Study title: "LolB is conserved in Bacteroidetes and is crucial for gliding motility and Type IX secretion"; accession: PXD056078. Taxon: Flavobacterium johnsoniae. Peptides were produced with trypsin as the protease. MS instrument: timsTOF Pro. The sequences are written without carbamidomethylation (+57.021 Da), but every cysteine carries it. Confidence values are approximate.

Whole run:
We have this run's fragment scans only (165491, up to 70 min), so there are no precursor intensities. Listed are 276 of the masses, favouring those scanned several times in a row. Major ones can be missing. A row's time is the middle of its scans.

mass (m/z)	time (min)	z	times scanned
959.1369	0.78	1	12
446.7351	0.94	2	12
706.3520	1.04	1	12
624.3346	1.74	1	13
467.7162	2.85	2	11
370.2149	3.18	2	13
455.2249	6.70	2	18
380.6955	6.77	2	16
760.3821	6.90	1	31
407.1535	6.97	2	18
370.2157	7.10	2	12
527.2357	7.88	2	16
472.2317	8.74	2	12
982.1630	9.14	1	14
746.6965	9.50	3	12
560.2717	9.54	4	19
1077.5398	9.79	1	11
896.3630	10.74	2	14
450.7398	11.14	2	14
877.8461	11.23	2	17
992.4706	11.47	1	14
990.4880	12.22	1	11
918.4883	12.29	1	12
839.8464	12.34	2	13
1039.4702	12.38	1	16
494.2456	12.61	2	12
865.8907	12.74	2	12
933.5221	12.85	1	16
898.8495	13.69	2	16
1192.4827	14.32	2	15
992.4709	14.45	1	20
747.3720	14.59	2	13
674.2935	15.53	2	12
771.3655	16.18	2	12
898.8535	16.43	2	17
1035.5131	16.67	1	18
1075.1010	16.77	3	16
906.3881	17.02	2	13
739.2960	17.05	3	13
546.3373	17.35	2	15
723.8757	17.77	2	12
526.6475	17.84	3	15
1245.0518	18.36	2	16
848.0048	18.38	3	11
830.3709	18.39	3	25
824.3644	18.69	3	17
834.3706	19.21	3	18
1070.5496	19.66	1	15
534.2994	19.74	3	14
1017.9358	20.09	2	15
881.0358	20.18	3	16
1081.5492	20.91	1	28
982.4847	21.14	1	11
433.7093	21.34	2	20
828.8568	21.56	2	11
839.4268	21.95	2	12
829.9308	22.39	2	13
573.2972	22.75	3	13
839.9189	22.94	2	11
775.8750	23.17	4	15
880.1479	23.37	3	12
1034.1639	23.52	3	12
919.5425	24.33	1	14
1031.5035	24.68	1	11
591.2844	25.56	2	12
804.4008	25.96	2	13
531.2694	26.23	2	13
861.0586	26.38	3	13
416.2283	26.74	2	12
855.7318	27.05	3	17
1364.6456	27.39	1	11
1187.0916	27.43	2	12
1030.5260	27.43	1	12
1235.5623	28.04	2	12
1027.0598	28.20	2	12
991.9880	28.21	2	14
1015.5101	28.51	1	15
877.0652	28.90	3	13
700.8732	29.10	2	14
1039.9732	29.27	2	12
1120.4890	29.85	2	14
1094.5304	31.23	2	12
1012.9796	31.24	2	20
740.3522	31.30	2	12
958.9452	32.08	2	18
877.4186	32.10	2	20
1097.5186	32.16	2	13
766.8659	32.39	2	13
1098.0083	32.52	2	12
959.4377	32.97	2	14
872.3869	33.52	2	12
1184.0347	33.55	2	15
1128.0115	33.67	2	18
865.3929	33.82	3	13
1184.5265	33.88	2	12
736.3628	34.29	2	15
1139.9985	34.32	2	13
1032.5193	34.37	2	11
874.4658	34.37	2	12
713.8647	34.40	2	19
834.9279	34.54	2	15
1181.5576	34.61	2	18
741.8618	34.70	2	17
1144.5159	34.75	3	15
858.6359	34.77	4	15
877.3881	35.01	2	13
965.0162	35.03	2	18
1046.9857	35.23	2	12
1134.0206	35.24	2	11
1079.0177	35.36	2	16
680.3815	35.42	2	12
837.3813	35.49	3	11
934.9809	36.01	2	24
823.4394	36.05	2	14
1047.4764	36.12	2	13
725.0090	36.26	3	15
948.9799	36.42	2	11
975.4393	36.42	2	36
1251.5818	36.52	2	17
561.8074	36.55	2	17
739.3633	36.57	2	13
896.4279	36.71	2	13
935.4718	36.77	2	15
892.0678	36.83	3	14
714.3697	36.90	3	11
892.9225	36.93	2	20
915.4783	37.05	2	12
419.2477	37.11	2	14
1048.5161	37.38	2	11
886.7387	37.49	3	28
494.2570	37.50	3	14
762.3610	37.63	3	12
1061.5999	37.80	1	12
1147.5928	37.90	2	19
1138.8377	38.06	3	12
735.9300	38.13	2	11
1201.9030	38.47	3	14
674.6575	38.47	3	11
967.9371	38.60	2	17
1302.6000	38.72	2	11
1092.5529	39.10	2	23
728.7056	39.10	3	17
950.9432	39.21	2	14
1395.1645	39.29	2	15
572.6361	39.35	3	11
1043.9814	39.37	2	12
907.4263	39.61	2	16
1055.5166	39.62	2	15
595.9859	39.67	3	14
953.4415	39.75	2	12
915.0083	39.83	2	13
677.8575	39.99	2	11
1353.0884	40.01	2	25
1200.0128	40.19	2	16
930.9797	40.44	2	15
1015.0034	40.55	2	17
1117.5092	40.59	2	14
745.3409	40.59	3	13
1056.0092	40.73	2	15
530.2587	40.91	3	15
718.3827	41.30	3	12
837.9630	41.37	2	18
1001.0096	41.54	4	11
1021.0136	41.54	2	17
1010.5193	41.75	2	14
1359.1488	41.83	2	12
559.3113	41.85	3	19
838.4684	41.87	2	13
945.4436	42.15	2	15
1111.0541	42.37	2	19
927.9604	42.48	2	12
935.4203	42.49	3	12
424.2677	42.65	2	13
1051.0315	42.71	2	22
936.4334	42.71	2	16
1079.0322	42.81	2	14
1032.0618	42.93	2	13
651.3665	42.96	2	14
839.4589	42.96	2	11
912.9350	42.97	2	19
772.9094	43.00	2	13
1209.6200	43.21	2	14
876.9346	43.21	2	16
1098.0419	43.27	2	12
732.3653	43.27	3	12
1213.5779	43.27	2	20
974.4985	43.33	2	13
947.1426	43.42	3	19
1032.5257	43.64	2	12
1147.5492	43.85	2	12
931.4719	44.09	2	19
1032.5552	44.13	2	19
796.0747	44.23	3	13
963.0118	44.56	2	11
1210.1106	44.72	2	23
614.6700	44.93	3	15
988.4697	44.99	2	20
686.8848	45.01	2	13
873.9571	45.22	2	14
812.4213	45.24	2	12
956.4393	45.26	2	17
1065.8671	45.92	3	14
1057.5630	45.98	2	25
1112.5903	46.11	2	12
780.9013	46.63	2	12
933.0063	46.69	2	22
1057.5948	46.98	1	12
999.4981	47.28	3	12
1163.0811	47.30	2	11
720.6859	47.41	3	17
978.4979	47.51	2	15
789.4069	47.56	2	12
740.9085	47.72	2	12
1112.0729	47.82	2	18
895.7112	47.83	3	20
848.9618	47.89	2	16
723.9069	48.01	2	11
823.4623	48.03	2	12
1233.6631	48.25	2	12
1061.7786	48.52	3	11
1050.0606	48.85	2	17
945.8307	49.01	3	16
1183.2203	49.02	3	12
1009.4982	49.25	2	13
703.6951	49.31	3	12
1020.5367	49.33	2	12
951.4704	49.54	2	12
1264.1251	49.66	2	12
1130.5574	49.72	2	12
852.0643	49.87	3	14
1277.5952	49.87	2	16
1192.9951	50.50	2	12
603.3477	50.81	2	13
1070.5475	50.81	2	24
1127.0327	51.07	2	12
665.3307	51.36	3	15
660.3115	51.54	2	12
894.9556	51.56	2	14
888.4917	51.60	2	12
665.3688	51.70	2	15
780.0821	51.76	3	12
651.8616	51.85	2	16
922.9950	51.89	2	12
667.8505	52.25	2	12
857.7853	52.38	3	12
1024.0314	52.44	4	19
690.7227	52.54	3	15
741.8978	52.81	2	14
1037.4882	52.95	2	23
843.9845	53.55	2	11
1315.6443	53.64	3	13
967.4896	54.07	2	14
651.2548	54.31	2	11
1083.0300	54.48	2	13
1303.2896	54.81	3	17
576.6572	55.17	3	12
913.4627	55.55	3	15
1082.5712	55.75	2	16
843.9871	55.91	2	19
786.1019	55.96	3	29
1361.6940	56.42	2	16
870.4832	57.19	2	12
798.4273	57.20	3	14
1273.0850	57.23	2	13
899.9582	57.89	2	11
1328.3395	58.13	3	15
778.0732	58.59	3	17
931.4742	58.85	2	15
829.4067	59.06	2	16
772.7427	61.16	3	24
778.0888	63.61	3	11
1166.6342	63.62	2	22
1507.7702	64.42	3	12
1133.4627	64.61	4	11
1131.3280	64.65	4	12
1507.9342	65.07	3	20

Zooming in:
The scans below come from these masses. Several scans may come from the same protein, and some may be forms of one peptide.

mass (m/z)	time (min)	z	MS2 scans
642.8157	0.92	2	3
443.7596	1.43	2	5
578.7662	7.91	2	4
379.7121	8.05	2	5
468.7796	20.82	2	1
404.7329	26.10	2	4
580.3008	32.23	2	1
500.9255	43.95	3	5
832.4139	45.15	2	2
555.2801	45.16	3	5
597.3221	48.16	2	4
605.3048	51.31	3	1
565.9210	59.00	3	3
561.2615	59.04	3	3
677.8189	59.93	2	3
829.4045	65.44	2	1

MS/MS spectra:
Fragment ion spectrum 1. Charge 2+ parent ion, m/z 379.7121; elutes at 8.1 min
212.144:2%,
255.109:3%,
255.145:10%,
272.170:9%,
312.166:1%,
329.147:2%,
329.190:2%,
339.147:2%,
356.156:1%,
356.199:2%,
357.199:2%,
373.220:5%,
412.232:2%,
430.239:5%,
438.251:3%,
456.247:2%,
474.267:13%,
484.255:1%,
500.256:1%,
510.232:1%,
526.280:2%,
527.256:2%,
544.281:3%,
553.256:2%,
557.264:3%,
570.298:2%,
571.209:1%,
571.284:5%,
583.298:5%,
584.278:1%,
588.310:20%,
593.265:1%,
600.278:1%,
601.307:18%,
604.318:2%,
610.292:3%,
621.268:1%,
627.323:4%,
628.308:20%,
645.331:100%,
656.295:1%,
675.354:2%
Fragment matches:
| m/z | ion |
|---|---|
| 255.145 | y2-17 |
| 272.170 | y2 |
| 373.220 | y3 |
| 474.267 | y4 |
| 570.298 | y5-18 |
| 571.284 | y5-17 |
| 588.310 | y5 |
| 627.323 | y6-18 |
| 628.308 | y6-17 |
| 645.331 | y6 |
Rank 1: IGNTTPR (99%)
Protein: SusC-like TonB-dependent receptor (Fjoh_4814, A5FAF5)

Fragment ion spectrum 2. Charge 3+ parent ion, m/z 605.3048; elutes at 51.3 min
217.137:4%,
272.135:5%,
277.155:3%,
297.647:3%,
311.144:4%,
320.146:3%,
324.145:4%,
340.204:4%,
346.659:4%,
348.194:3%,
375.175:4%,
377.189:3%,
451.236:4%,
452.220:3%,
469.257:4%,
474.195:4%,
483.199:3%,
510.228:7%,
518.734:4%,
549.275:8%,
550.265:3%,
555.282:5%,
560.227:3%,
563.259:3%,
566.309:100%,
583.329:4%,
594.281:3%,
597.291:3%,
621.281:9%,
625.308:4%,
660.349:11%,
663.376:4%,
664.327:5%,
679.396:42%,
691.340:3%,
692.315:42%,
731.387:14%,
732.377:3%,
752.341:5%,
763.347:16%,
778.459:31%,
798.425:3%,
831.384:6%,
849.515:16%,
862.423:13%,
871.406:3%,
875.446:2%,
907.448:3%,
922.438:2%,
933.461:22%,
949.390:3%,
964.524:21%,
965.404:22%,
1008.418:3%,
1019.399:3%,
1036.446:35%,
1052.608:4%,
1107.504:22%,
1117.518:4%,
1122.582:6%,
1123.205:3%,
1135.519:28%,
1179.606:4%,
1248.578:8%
Fragment matches:
| m/z | ion |
|---|---|
| 272.135 | b2 |
| 311.144 | b4^2+ |
| 340.204 | y5^2+ |
| 346.659 | b5^2+ |
| 469.257 | y3 |
| 474.195 | b8-18^2+ |
| 518.734 | b9^2+ |
| 549.275 | y4-17 |
| 566.309 | y4 |
| 621.281 | b4 |
| 664.327 | b12-18^2+ |
| 679.396 | y5 |
| 692.315 | b5 |
| 763.347 | b6 |
| 778.459 | y6 |
| 849.515 | y7 |
| 964.524 | y8 |
| 965.404 | b8 |
| 1036.446 | b9 |
| 1117.518 | b10-18 |
| 1122.582 | y10 |
| 1135.519 | b10 |
| 1248.578 | b11 |
Rank 1: RDYWAASDAVLPFFR (99%)
Protein: SusC-like TonB-dependent receptor (Fjoh_4814, A5FAF5)
Further peaks fit a co-eluting peptide: YLAMAAWLDR [z=2] - b2 277.155, b3 348.194, b5 550.265, y5 660.349, y6 731.387, y7 862.423, y8 933.461

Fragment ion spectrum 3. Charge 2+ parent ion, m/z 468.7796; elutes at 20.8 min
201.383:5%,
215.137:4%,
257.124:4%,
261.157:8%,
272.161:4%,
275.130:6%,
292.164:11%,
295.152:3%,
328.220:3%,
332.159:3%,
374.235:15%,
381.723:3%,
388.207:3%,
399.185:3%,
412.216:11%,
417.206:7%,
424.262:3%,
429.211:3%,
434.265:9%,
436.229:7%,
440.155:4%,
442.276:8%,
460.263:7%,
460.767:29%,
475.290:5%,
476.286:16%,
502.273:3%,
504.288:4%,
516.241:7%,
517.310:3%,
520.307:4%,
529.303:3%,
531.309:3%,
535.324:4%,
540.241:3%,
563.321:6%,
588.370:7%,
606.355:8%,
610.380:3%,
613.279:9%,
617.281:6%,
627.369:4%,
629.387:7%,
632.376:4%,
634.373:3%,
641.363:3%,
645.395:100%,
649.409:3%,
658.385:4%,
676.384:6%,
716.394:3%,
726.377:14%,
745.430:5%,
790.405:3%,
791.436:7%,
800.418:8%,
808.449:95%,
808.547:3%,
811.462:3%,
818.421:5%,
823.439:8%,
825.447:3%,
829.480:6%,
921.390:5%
Fragment matches:
| m/z | ion |
|---|---|
| 215.137 | int(IT) |
| 261.157 | y3 |
| 272.161 | int(GIT) |
| 292.164 | b2 |
| 332.159 | b3-17 |
| 374.235 | y4 |
| 460.263 | parent-17^2+ |
| 475.290 | y5 |
| 535.324 | a5 |
| 563.321 | b5 |
| 588.370 | y6 |
| 645.395 | y7 |
| 658.385 | b6-18 |
| 716.394 | b7-17 |
| 791.436 | y8-17 |
| 808.449 | y8 |
Rank 1: KYGITLGGK (99%)
Protein: SusC-like TonB-dependent receptor (Fjoh_4814, A5FAF5)

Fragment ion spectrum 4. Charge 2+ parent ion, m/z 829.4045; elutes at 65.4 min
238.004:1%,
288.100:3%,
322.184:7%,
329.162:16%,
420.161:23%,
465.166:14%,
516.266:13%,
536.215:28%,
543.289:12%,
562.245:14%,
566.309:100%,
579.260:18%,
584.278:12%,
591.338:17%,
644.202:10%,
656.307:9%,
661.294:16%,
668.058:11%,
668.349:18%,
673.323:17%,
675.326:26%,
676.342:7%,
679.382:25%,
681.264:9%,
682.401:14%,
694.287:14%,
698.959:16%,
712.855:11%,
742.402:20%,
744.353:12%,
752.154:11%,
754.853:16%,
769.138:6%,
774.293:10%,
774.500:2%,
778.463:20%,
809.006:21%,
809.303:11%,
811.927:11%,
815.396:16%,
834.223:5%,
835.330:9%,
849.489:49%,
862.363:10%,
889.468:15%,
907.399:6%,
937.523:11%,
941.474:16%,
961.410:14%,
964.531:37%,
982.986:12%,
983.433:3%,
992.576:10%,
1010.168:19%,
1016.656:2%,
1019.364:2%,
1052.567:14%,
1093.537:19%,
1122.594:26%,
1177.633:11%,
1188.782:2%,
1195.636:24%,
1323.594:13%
Compared with scan 2, this peptide measures about 156.10 Da lighter. Recurring here: scan 2's y4, y5, y6, y8 and y10. Shifted by that mass: scan 2's b5 to 536.215 (b4 here), b8 to 809.303 (b7 here).
Fragment matches:
| m/z | ion |
|---|---|
| 322.184 | y2 |
| 329.162 | int(WAA) |
| 536.215 | b4 |
| 566.309 | y4 |
| 679.382 | y5 |
| 694.287 | b6 |
| 778.463 | y6 |
| 809.303 | b7 |
| 849.489 | y7 |
| 961.410 | b9-18 |
| 964.531 | y8 |
| 1122.594 | y10 |
Rank 1: DYWAASDAVLPFFR (99%)
Protein: SusC-like TonB-dependent receptor (Fjoh_4814, A5FAF5)

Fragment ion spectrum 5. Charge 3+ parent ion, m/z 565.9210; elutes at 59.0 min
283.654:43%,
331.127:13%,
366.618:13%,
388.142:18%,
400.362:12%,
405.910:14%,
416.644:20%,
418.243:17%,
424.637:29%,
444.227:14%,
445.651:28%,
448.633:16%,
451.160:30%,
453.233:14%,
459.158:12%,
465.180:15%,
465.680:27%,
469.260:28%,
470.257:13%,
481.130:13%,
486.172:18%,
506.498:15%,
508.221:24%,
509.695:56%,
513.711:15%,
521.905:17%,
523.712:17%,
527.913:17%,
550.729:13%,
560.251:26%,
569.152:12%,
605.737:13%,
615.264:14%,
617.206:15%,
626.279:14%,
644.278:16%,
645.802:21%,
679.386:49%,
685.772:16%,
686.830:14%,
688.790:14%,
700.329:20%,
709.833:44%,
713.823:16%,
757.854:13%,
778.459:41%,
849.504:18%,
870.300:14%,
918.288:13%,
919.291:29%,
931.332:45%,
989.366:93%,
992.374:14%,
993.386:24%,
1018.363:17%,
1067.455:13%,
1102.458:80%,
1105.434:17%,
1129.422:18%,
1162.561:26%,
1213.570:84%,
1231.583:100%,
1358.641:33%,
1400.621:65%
Fragment matches:
| m/z | ion |
|---|---|
| 283.654 | y4^2+ |
| 465.180 | b3 |
| 469.260 | y3 |
| 560.251 | parent-17^3+ |
| 679.386 | y5 |
| 700.329 | y12-18^2+ |
| 778.459 | y6 |
| 849.504 | y7 |
| 918.288 | b8 |
| 1213.570 | y11-18 |
| 1231.583 | y11 |
| 1400.621 | y12-17 |
Rank 1: DYWAASDAVLPFFR, carrying a calcium ion in place of two protons (+37.947 Da) at an undetermined site (40%)
Protein: SusC-like TonB-dependent receptor (Fjoh_4814, A5FAF5), if the peptide is right

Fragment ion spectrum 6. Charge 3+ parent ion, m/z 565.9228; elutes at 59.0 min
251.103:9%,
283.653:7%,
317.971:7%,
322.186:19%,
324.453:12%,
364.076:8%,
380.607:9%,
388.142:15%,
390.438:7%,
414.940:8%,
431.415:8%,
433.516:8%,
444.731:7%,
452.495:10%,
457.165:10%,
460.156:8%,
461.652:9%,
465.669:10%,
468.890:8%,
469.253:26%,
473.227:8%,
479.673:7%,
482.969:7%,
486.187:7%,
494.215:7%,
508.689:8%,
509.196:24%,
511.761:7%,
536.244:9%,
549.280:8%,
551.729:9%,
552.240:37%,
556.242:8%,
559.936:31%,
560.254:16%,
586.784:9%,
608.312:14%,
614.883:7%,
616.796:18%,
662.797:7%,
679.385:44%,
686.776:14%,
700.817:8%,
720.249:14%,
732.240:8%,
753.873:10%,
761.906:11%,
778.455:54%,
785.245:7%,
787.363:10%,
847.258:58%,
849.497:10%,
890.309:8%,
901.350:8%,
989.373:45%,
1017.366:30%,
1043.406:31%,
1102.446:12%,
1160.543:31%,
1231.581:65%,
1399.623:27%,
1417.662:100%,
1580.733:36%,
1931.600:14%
Compared with scan 4, this peptide measures about 37.95 Da heavier. Shared peaks include that scan's y2, y5, y6 and y7. Moved by the same mass: that scan's b7 to 847.258, y10 to 1160.543.
Fragment matches:
| m/z | ion |
|---|---|
| 251.103 | a2 |
| 283.653 | y4^2+ |
| 322.186 | y2 |
| 469.253 | y3 |
| 473.227 | y12^3+ |
| 536.244 | y9-18^2+ |
| 549.280 | y4-17 |
| 560.254 | parent-17^3+ |
| 679.385 | y5 |
| 700.817 | y12-17^2+ |
| 778.455 | y6 |
| 847.258 | b7 |
| 849.497 | y7 |
| 989.373 | a9 |
| 1017.366 | b9 |
| 1160.543 | y10 |
| 1231.581 | y11 |
| 1417.662 | y12 |
| 1580.733 | y13 |
Rank 1: DYWAASDAVLPFFR, carrying a potassium ion in place of a proton (+37.956 Da) at an undetermined site (90%)
Protein: SusC-like TonB-dependent receptor (Fjoh_4814, A5FAF5)

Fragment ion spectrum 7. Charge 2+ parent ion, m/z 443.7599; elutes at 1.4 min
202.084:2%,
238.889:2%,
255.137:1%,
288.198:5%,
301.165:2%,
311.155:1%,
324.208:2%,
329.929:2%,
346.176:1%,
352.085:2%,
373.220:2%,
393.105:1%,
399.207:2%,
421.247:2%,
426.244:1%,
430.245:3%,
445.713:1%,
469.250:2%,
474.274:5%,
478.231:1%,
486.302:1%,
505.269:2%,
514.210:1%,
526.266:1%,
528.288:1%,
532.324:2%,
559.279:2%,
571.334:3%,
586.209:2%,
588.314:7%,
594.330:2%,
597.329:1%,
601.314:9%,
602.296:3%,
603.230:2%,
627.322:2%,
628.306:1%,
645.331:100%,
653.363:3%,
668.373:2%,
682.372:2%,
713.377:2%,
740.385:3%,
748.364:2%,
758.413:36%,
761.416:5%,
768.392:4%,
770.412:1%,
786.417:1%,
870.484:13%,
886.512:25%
Relative to scan 1, this peptide measures about 128.10 Da heavier. Shared peaks include that scan's y3, y4, y5 and y6.
Fragment matches:
| m/z | ion |
|---|---|
| 373.220 | y3 |
| 474.274 | y4 |
| 588.314 | y5 |
| 597.329 | b6-18 |
| 627.322 | y6-18 |
| 628.306 | y6-17 |
| 645.331 | y6 |
| 758.413 | y7 |
| 886.512 | parent |
Rank 1: KIGNTTPR (99%)
Protein: SusC-like TonB-dependent receptor (Fjoh_4814, A5FAF5)

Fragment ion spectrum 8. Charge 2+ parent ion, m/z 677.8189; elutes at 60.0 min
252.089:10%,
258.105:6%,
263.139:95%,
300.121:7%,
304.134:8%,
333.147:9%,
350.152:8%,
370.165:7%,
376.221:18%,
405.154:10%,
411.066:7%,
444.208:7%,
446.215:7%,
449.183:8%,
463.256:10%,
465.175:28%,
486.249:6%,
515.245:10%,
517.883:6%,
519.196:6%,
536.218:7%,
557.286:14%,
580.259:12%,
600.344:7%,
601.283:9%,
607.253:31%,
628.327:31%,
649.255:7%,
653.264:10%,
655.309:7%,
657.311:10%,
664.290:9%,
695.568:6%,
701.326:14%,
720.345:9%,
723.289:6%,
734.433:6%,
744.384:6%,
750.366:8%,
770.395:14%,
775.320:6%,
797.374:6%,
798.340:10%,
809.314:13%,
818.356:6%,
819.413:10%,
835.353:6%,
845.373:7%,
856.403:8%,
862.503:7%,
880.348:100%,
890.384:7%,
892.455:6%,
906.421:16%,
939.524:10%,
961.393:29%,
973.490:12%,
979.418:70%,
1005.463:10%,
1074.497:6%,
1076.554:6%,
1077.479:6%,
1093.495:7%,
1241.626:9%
Compared with scan 4, the neutral mass is about 303.17 Da lighter. Recurring here: that scan's b4 and b7. Moved by the same mass: scan 4's y4 to 263.139 (y2 here), y5 to 376.221 (y3 here), y10 to 819.413 (y8 here).
Fragment matches:
| m/z | ion |
|---|---|
| 263.139 | y2 |
| 350.152 | int(YW) |
| 376.221 | y3 |
| 465.175 | b3 |
| 536.218 | b4 |
| 607.253 | b5 |
| 809.314 | b7 |
| 819.413 | y8 |
| 880.348 | b8 |
| 961.393 | b9-18 |
| 979.418 | b9 |
| 1074.497 | b10-18 |
| 1076.554 | y10 |
Rank 1: DYWAASDAVLPF (99%)
Protein: SusC-like TonB-dependent receptor (Fjoh_4814, A5FAF5)

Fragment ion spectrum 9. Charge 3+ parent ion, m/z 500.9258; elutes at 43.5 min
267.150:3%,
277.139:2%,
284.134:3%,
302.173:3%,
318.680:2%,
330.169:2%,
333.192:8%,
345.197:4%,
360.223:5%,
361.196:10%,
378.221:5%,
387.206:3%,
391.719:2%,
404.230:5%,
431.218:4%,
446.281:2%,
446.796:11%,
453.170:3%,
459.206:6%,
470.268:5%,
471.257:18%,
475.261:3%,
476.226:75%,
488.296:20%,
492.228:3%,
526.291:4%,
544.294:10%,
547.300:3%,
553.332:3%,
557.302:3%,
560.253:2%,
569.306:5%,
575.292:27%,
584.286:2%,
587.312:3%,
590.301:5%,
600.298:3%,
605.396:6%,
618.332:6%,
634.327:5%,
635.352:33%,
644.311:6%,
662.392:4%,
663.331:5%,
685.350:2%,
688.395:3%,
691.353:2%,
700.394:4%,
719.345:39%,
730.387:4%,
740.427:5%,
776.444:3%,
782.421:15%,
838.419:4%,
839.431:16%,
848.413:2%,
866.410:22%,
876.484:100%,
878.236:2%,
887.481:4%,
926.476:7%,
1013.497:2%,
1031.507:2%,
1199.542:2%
Fragment matches:
| m/z | ion |
|---|---|
| 360.223 | y4 |
| 361.196 | b3 |
| 391.719 | y7^2+ |
| 459.206 | b4-17 |
| 471.257 | y5-17 |
| 476.226 | b4 |
| 547.300 | a5 |
| 575.292 | b5 |
| 618.332 | y6-17 |
| 635.352 | y6 |
| 644.311 | y12^2+ |
| 691.353 | a7 |
| 719.345 | b7 |
| 782.421 | y7 |
| 838.419 | a8 |
| 839.431 | y8 |
| 848.413 | b8-18 |
| 866.410 | b8 |
| 926.476 | y9 |
| 1013.497 | b9 |
Rank 1: RGFDVSGFFQGVGK (99%)
Protein: SusC-like TonB-dependent receptor (Fjoh_4814, A5FAF5)

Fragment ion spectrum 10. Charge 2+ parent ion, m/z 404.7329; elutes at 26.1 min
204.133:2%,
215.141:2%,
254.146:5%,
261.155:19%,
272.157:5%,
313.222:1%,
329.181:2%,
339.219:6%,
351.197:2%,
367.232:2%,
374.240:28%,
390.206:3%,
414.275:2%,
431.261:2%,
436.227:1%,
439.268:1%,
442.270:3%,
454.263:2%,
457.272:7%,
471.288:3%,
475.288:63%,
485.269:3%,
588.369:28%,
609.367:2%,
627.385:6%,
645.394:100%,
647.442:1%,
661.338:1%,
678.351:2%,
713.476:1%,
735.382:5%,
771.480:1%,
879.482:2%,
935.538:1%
Compared with scan 3, this peptide measures about 128.09 Da lighter. Recurring here: that scan's y3, y4, y5, y6 and y7.
Fragment matches:
| m/z | ion |
|---|---|
| 204.133 | y2 |
| 215.141 | int(IT) |
| 261.155 | y3 |
| 329.181 | int(TLGG) |
| 374.240 | y4 |
| 457.272 | y5-18 |
| 475.288 | y5 |
| 588.369 | y6 |
| 627.385 | y7-18 |
| 645.394 | y7 |
Rank 1: YGITLGGK (99%)
Protein: SusC-like TonB-dependent receptor (Fjoh_4814, A5FAF5)

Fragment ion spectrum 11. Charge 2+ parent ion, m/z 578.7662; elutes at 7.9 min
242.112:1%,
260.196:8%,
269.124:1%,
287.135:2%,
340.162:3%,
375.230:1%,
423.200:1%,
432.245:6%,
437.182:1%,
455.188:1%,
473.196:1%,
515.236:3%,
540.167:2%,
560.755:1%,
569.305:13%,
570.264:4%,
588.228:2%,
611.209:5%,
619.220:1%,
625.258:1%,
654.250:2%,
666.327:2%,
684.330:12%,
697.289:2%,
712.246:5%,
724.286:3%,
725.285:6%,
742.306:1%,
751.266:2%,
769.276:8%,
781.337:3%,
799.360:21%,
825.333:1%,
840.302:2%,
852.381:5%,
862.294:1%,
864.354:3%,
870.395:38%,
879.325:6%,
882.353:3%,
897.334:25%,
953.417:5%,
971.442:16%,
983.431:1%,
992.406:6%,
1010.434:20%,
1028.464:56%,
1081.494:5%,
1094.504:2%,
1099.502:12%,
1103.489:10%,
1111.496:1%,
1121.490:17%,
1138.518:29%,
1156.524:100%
Fragment matches:
| m/z | ion |
|---|---|
| 260.196 | y2 |
| 269.124 | b4-18 |
| 287.135 | b4 |
| 340.162 | b5-18 |
| 423.200 | int(HGDL) |
| 432.245 | y4 |
| 455.188 | b6-18 |
| 473.196 | b6 |
| 569.305 | y5 |
| 588.228 | b7 |
| 666.327 | y6-18 |
| 684.330 | y6 |
| 697.289 | a8 |
| 725.285 | b8 |
| 799.360 | y7 |
| 852.381 | y8-18 |
| 870.395 | y8 |
| 879.325 | b10-18 |
| 897.334 | b10 |
| 971.442 | y9 |
| 992.406 | b11-18 |
| 1028.464 | y10 |
| 1081.494 | y11-18 |
| 1099.502 | y11 |
| 1156.524 | parent |
Rank 1: GAGTADDHGDLK (99%)
Protein: SusC-like TonB-dependent receptor (Fjoh_4814, A5FAF5)

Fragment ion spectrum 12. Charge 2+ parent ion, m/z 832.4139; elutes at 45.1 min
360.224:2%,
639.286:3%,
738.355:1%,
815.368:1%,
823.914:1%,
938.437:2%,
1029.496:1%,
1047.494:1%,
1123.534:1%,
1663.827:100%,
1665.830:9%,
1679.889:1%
Compared with scan 9, this peptide measures about 163.06 Da heavier. Shared peaks include that scan's y4. Shifted by that mass: that scan's b4 to 639.286 (b5 here), b5 to 738.355 (b6 here).
Fragment matches:
| m/z | ion |
|---|---|
| 360.224 | y4 |
| 639.286 | b5 |
| 738.355 | b6 |
| 823.914 | parent-17^2+ |
| 1029.496 | b9 |
| 1123.534 | y11-17 |
| 1663.827 | parent |
Rank 1: YRGFDVSGFFQGVGK (90%)
Protein: SusC-like TonB-dependent receptor (Fjoh_4814, A5FAF5)

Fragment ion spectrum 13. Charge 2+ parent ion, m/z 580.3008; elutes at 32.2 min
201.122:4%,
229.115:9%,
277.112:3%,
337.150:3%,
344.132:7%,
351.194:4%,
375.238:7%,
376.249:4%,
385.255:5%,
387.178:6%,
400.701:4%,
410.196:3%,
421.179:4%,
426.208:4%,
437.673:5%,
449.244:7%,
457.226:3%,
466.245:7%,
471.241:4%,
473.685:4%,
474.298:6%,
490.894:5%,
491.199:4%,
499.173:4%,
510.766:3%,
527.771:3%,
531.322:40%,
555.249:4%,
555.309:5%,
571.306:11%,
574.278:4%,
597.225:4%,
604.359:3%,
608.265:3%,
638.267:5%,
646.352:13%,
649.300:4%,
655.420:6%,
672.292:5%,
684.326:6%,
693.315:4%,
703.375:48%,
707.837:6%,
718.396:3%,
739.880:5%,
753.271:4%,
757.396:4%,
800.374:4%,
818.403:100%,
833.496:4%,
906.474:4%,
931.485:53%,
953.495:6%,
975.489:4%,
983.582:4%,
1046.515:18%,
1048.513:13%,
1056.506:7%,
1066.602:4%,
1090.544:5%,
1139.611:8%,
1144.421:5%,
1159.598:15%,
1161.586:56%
Fragment matches:
| m/z | ion |
|---|---|
| 201.122 | a2 |
| 229.115 | b2 |
| 375.238 | y3 |
| 400.701 | y8-18^2+ |
| 457.226 | b4 |
| 466.245 | y9^2+ |
| 474.298 | y4 |
| 531.322 | y5 |
| 571.306 | parent-18^2+ |
| 646.352 | y6 |
| 703.375 | y7 |
| 800.374 | y8-18 |
| 818.403 | y8 |
| 931.485 | y9 |
| 1046.515 | y10 |
| 1159.598 | parent |
Rank 1: LDLDGDGVISR (99%)
Protein: SusC-like TonB-dependent receptor (Fjoh_4814, A5FAF5)

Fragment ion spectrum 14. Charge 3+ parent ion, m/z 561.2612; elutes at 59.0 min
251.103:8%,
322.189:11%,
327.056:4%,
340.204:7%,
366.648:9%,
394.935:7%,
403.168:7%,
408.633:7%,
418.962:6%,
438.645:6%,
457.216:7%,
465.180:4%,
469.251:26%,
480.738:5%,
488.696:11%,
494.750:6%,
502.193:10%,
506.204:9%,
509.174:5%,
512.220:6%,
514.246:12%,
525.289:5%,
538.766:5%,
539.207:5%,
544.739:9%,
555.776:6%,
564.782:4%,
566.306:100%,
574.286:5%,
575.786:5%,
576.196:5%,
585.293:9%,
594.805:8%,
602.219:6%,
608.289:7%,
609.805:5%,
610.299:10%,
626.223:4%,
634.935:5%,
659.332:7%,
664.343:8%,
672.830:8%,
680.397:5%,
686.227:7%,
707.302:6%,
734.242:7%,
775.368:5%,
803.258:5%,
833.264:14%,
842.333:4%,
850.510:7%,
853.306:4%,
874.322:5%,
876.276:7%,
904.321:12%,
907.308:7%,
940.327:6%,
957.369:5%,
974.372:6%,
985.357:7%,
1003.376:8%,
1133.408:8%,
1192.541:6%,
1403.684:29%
Compared with scan 4, this peptide measures about 23.97 Da heavier. Recurring here: scan 4's y2 and y4. Shifted by that mass: that scan's b7 to 833.264.
Fragment matches:
| m/z | ion |
|---|---|
| 251.103 | a2 |
| 322.189 | y2 |
| 340.204 | y5^2+ |
| 465.180 | b3 |
| 469.251 | y3 |
| 494.750 | y8^2+ |
| 564.782 | y10-18^2+ |
| 566.306 | y4 |
| 775.368 | y13-17^2+ |
| 833.264 | b7 |
| 904.321 | b8 |
| 985.357 | b9-18 |
| 1003.376 | b9 |
| 1403.684 | y12 |
Rank 1: DYWAASDAVLPFFR plus an aluminium ion in place of three protons (+23.958 Da), site not determined (90%)
Protein: SusC-like TonB-dependent receptor (Fjoh_4814, A5FAF5)

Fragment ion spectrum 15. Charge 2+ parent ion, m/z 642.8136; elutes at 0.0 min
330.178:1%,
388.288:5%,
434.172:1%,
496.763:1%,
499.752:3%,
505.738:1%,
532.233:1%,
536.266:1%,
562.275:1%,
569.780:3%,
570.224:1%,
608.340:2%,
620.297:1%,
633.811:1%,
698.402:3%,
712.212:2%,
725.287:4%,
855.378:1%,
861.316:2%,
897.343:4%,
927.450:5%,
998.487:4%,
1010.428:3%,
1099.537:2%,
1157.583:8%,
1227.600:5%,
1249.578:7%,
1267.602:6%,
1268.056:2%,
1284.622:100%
Relative to scan 11, this peptide measures about 128.09 Da heavier. Recurring here: that scan's b8 and b10. Shifted by that mass: that scan's y2 to 388.288 (y3 here), y7 to 927.450 (y8 here), y8 to 998.487 (y9 here), y9 to 1099.537 (y10 here), y11 to 1227.600 (y12 here).
Fragment matches:
| m/z | ion |
|---|---|
| 388.288 | y3 |
| 499.752 | y9^2+ |
| 569.780 | y11-18^2+ |
| 570.224 | b7-18 |
| 633.811 | parent-18^2+ |
| 725.287 | b8 |
| 897.343 | b10 |
| 927.450 | y8 |
| 998.487 | y9 |
| 1010.428 | b11 |
| 1099.537 | y10 |
| 1227.600 | y12 |
| 1284.622 | parent |
Rank 1: GAGTADDHGDLKK (99%)
Protein: SusC-like TonB-dependent receptor (Fjoh_4814, A5FAF5)

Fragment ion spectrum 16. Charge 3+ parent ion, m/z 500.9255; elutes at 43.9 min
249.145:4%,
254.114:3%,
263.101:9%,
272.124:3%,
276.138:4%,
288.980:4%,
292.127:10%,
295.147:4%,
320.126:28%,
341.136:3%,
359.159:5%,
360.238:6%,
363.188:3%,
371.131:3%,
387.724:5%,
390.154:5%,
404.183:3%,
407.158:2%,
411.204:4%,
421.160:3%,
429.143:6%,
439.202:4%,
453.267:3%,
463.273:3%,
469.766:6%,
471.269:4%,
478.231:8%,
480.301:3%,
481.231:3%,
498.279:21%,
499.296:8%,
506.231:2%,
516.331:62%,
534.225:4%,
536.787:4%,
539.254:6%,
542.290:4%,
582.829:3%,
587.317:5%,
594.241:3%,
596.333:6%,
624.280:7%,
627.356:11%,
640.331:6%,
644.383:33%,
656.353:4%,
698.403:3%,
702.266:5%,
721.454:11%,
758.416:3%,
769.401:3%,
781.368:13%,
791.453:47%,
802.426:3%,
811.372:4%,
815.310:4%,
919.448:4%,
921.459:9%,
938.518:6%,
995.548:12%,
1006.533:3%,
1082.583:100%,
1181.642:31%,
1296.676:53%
Fragment matches:
| m/z | ion |
|---|---|
| 276.138 | int(FQ) |
| 292.127 | a3 |
| 295.147 | int(FF) |
| 320.126 | b3 |
| 359.159 | int(DVSG) |
| 360.238 | y3 |
| 387.724 | y7-17^2+ |
| 439.202 | int(SGFF) |
| 469.766 | y8^2+ |
| 478.231 | a5 |
| 498.279 | y9^2+ |
| 499.296 | y5-17 |
| 506.231 | b5 |
| 516.331 | y5 |
| 627.356 | y6-17 |
| 640.331 | y12-17^2+ |
| 644.383 | y6 |
| 791.453 | y7 |
| 938.518 | y8 |
| 995.548 | y9 |
| 1082.583 | y10 |
| 1181.642 | y11 |
| 1296.676 | y12 |
Rank 1: GFDVSGFFQGVGKR (99%)
Protein: SusC-like TonB-dependent receptor (Fjoh_4814, A5FAF5)

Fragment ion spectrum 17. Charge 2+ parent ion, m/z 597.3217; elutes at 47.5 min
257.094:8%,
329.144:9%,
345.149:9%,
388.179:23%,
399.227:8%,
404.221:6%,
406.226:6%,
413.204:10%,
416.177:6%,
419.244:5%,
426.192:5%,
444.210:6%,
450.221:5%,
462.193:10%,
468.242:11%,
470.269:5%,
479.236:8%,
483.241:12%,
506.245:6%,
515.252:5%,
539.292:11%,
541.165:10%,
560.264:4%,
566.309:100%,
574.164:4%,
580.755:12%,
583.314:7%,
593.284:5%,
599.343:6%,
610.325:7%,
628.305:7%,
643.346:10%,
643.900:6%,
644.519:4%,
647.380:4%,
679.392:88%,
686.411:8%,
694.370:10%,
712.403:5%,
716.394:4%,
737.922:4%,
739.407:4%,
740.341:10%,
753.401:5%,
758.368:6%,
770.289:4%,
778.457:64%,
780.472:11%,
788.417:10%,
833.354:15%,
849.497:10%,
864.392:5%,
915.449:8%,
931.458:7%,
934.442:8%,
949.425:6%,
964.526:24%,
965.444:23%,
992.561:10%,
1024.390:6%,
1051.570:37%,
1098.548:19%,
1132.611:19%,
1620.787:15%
Relative to scan 4, the neutral mass is about 464.17 Da lighter. The peaks in common include scan 4's y4, y5, y6, y7 and y8.
Fragment matches:
| m/z | ion |
|---|---|
| 399.227 | int(DAVL) |
| 416.177 | b5 |
| 566.309 | y4 |
| 610.325 | b7-18 |
| 679.392 | y5 |
| 778.457 | y6 |
| 849.497 | y7 |
| 964.526 | y8 |
Rank 1: AASDAVLPFFR (99%)
Protein: SusC-like TonB-dependent receptor (Fjoh_4814, A5FAF5)

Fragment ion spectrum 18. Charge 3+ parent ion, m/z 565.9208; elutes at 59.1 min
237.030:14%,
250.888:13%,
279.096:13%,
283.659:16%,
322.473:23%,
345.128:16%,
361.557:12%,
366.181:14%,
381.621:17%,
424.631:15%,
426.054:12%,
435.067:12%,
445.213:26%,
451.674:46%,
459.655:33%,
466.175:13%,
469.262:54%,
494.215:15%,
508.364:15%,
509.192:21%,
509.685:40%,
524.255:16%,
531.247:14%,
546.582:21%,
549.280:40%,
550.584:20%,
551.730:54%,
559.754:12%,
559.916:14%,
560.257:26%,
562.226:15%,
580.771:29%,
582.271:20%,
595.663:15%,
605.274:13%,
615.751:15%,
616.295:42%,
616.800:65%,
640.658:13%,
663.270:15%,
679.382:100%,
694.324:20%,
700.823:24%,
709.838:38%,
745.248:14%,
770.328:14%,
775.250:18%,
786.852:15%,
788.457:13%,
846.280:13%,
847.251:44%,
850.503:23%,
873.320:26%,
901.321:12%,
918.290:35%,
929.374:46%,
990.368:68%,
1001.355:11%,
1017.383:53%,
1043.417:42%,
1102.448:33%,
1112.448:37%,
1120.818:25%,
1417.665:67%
Same precursor as scan 6 and at about the same time. A modification may sit on another residue here, which would move the fragments between the two sites. Shared peaks include scan 6's b7, y3, y4^2+, y5 and y12.
Fragment matches:
| m/z | ion |
|---|---|
| 279.096 | b2 |
| 283.659 | y4^2+ |
| 469.262 | y3 |
| 549.280 | y4-17 |
| 559.916 | parent-18^3+ |
| 580.771 | y10^2+ |
| 616.295 | y11^2+ |
| 679.382 | y5 |
| 700.823 | y12-17^2+ |
| 847.251 | b7 |
| 918.290 | b8 |
| 1112.448 | b10-18 |
| 1417.665 | y12 |
Rank 1: DYWAASDAVLPFFR + a calcium ion in place of two protons (+37.947 Da) (site open) (90%)
Protein: SusC-like TonB-dependent receptor (Fjoh_4814, A5FAF5)

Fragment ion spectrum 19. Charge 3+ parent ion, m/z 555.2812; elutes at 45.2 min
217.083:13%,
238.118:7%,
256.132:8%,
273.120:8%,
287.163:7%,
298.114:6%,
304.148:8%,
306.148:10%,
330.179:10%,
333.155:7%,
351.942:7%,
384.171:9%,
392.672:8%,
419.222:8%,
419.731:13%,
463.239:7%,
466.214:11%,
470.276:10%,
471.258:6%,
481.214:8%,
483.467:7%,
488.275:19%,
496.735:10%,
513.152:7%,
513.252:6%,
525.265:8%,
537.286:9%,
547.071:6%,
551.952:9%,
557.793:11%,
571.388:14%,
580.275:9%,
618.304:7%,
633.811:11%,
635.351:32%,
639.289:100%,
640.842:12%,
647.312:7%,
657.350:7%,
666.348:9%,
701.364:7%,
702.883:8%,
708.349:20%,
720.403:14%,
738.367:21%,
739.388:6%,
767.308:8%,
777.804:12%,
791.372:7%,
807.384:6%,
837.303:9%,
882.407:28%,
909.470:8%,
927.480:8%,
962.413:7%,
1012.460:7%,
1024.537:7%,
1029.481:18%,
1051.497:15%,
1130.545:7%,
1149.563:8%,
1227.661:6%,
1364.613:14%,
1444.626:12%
The same neutral mass as scan 12, at another charge and at about the same time. The peaks in common include that scan's b5, b6 and b9.
Fragment matches:
| m/z | ion |
|---|---|
| 333.155 | int(FQG) |
| 471.258 | y5-17 |
| 488.275 | y5 |
| 580.275 | b10-17^2+ |
| 635.351 | y6 |
| 639.289 | b5 |
| 738.367 | b6 |
| 807.384 | b7-18 |
| 882.407 | b8 |
| 1012.460 | b9-17 |
| 1029.481 | b9 |
Rank 1: YRGFDVSGFFQGVGK (90%)
Protein: SusC-like TonB-dependent receptor (Fjoh_4814, A5FAF5)

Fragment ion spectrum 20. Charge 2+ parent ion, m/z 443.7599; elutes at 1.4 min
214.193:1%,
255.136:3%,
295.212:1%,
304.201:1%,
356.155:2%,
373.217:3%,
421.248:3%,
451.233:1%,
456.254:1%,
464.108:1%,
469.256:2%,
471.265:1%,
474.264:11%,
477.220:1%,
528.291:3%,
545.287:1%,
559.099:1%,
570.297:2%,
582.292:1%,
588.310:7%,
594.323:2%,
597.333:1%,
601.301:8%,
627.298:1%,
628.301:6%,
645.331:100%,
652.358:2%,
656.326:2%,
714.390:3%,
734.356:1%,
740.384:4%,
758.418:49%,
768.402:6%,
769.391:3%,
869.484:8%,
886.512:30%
The same precursor as scan 7 and at about the same time. Shared peaks include that scan's y3, y4, y5, y6 and y7.
Fragment matches:
| m/z | ion |
|---|---|
| 214.193 | a2 |
| 373.217 | y3 |
| 456.254 | y4-18 |
| 474.264 | y4 |
| 570.297 | y5-18 |
| 588.310 | y5 |
| 597.333 | b6-18 |
| 628.301 | y6-17 |
| 645.331 | y6 |
| 758.418 | y7 |
| 886.512 | parent |
Rank 1: KIGNTTPR (99%)
Protein: SusC-like TonB-dependent receptor (Fjoh_4814, A5FAF5)

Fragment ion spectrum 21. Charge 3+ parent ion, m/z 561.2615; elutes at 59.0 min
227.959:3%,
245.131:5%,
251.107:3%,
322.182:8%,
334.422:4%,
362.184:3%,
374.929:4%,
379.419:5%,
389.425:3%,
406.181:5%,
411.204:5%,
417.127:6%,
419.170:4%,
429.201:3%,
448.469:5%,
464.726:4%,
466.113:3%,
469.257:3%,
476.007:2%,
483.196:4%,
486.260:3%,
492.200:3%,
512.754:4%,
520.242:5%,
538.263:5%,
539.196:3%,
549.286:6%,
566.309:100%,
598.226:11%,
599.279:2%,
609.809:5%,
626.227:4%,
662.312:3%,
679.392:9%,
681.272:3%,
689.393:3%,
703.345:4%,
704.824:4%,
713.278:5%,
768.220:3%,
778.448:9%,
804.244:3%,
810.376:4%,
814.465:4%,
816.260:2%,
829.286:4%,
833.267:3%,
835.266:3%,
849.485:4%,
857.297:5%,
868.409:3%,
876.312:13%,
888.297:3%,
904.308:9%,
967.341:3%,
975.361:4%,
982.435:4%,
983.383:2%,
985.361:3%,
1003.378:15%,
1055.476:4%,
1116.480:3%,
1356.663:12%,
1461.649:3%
Same precursor as scan 14 and at about the same time. Shared peaks include scan 14's b7, b8, b9, y2, y3 and y4.
Fragment matches:
| m/z | ion |
|---|---|
| 245.131 | int(PF) |
| 251.107 | a2 |
| 322.182 | y2 |
| 469.257 | y3 |
| 538.263 | y9^2+ |
| 549.286 | y4-17 |
| 566.309 | y4 |
| 679.392 | y5 |
| 833.267 | b7 |
| 849.485 | y7 |
| 876.312 | a8 |
| 904.308 | b8 |
| 985.361 | b9-18 |
| 1003.378 | b9 |
Rank 1: DYWAASDAVLPFFR + an aluminium ion in place of three protons (+23.958 Da) (site open) (90%)
Protein: SusC-like TonB-dependent receptor (Fjoh_4814, A5FAF5)

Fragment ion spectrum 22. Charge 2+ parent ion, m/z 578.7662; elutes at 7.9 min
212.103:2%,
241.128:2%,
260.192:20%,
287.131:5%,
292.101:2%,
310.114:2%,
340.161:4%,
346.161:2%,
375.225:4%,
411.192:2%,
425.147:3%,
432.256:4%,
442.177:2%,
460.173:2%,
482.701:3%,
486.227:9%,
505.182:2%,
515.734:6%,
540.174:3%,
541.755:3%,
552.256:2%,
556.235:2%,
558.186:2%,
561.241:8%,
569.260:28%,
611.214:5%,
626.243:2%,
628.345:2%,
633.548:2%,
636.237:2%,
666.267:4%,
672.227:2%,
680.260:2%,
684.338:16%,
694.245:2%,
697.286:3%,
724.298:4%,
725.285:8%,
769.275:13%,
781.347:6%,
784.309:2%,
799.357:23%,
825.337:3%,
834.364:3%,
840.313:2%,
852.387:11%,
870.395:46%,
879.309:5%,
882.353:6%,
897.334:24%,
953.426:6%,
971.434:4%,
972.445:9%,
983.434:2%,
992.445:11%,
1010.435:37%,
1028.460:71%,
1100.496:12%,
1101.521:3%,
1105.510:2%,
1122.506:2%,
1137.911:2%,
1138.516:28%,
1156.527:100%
Same precursor as scan 11 and at about the same time. The peaks in common include that scan's b8, b10, y2, y6, y7, y8, y9 and y10.
Fragment matches:
| m/z | ion |
|---|---|
| 260.192 | y2 |
| 287.131 | b4 |
| 310.114 | int(DHG) |
| 340.161 | b5-18 |
| 375.225 | y3 |
| 486.227 | y9^2+ |
| 684.338 | y6 |
| 697.286 | a8 |
| 725.285 | b8 |
| 781.347 | y7-18 |
| 799.357 | y7 |
| 852.387 | y8-18 |
| 870.395 | y8 |
| 879.309 | b10-18 |
| 897.334 | b10 |
| 953.426 | y9-18 |
| 971.434 | y9 |
| 1010.435 | b11 |
| 1028.460 | y10 |
| 1156.527 | parent |
Rank 1: GAGTADDHGDLK (99%)
Protein: SusC-like TonB-dependent receptor (Fjoh_4814, A5FAF5)

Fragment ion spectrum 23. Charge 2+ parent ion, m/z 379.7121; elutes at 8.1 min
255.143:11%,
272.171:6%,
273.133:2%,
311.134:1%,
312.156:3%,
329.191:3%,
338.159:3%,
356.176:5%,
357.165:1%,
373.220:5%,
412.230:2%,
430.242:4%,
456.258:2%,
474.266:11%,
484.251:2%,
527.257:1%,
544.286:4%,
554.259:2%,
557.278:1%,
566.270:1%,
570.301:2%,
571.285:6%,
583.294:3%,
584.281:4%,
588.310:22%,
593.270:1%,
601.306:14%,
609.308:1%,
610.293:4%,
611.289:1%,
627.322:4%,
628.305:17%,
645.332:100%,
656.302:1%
Same precursor as scan 1 and at about the same time. Shared peaks include scan 1's y2, y3, y4, y5 and y6.
Fragment matches:
| m/z | ion |
|---|---|
| 255.143 | y2-17 |
| 272.171 | y2 |
| 373.220 | y3 |
| 456.258 | y4-18 |
| 474.266 | y4 |
| 570.301 | y5-18 |
| 571.285 | y5-17 |
| 588.310 | y5 |
| 627.322 | y6-18 |
| 628.305 | y6-17 |
| 645.332 | y6 |
Rank 1: IGNTTPR (99%)
Protein: SusC-like TonB-dependent receptor (Fjoh_4814, A5FAF5)

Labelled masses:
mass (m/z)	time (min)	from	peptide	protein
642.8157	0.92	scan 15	GAGTADDHGDLKK	SusC-like TonB-dependent receptor (A5FAF5)
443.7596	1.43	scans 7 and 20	KIGNTTPR	SusC-like TonB-dependent receptor (A5FAF5)
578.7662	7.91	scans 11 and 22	GAGTADDHGDLK	SusC-like TonB-dependent receptor (A5FAF5)
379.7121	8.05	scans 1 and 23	IGNTTPR	SusC-like TonB-dependent receptor (A5FAF5)
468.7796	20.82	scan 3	KYGITLGGK	SusC-like TonB-dependent receptor (A5FAF5)
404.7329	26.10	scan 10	YGITLGGK	SusC-like TonB-dependent receptor (A5FAF5)
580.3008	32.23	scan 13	LDLDGDGVISR	SusC-like TonB-dependent receptor (A5FAF5)
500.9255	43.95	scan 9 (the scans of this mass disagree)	RGFDVSGFFQGVGK	SusC-like TonB-dependent receptor (A5FAF5)
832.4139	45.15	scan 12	YRGFDVSGFFQGVGK	SusC-like TonB-dependent receptor (A5FAF5)
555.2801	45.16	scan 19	YRGFDVSGFFQGVGK	SusC-like TonB-dependent receptor (A5FAF5)
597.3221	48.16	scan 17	AASDAVLPFFR	SusC-like TonB-dependent receptor (A5FAF5)
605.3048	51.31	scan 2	RDYWAASDAVLPFFR	SusC-like TonB-dependent receptor (A5FAF5)
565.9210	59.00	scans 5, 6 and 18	DYWAASDAVLPFFR, carrying a calcium ion in place of two protons (+37.947 Da) at an undetermined site	SusC-like TonB-dependent receptor (A5FAF5)
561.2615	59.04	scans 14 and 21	DYWAASDAVLPFFR with an aluminium ion in place of three protons (+23.958 Da) (unlocalised)	SusC-like TonB-dependent receptor (A5FAF5)
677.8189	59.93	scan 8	DYWAASDAVLPF	SusC-like TonB-dependent receptor (A5FAF5)
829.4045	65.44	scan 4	DYWAASDAVLPFFR	SusC-like TonB-dependent receptor (A5FAF5)

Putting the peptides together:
- Scans 1, 2, 3, 4, 6, 7, 8, 9, 10, 11, 12, 13, 14, 15, 16, 17, 18, 19, 20, 21, 22 and 23: 14 peptides of SusC-like TonB-dependent receptor (Fjoh_4814, A5FAF5). These scans cover residues 896-926 and 928-966 of its 1095 residues. Scan 5 may belong here too.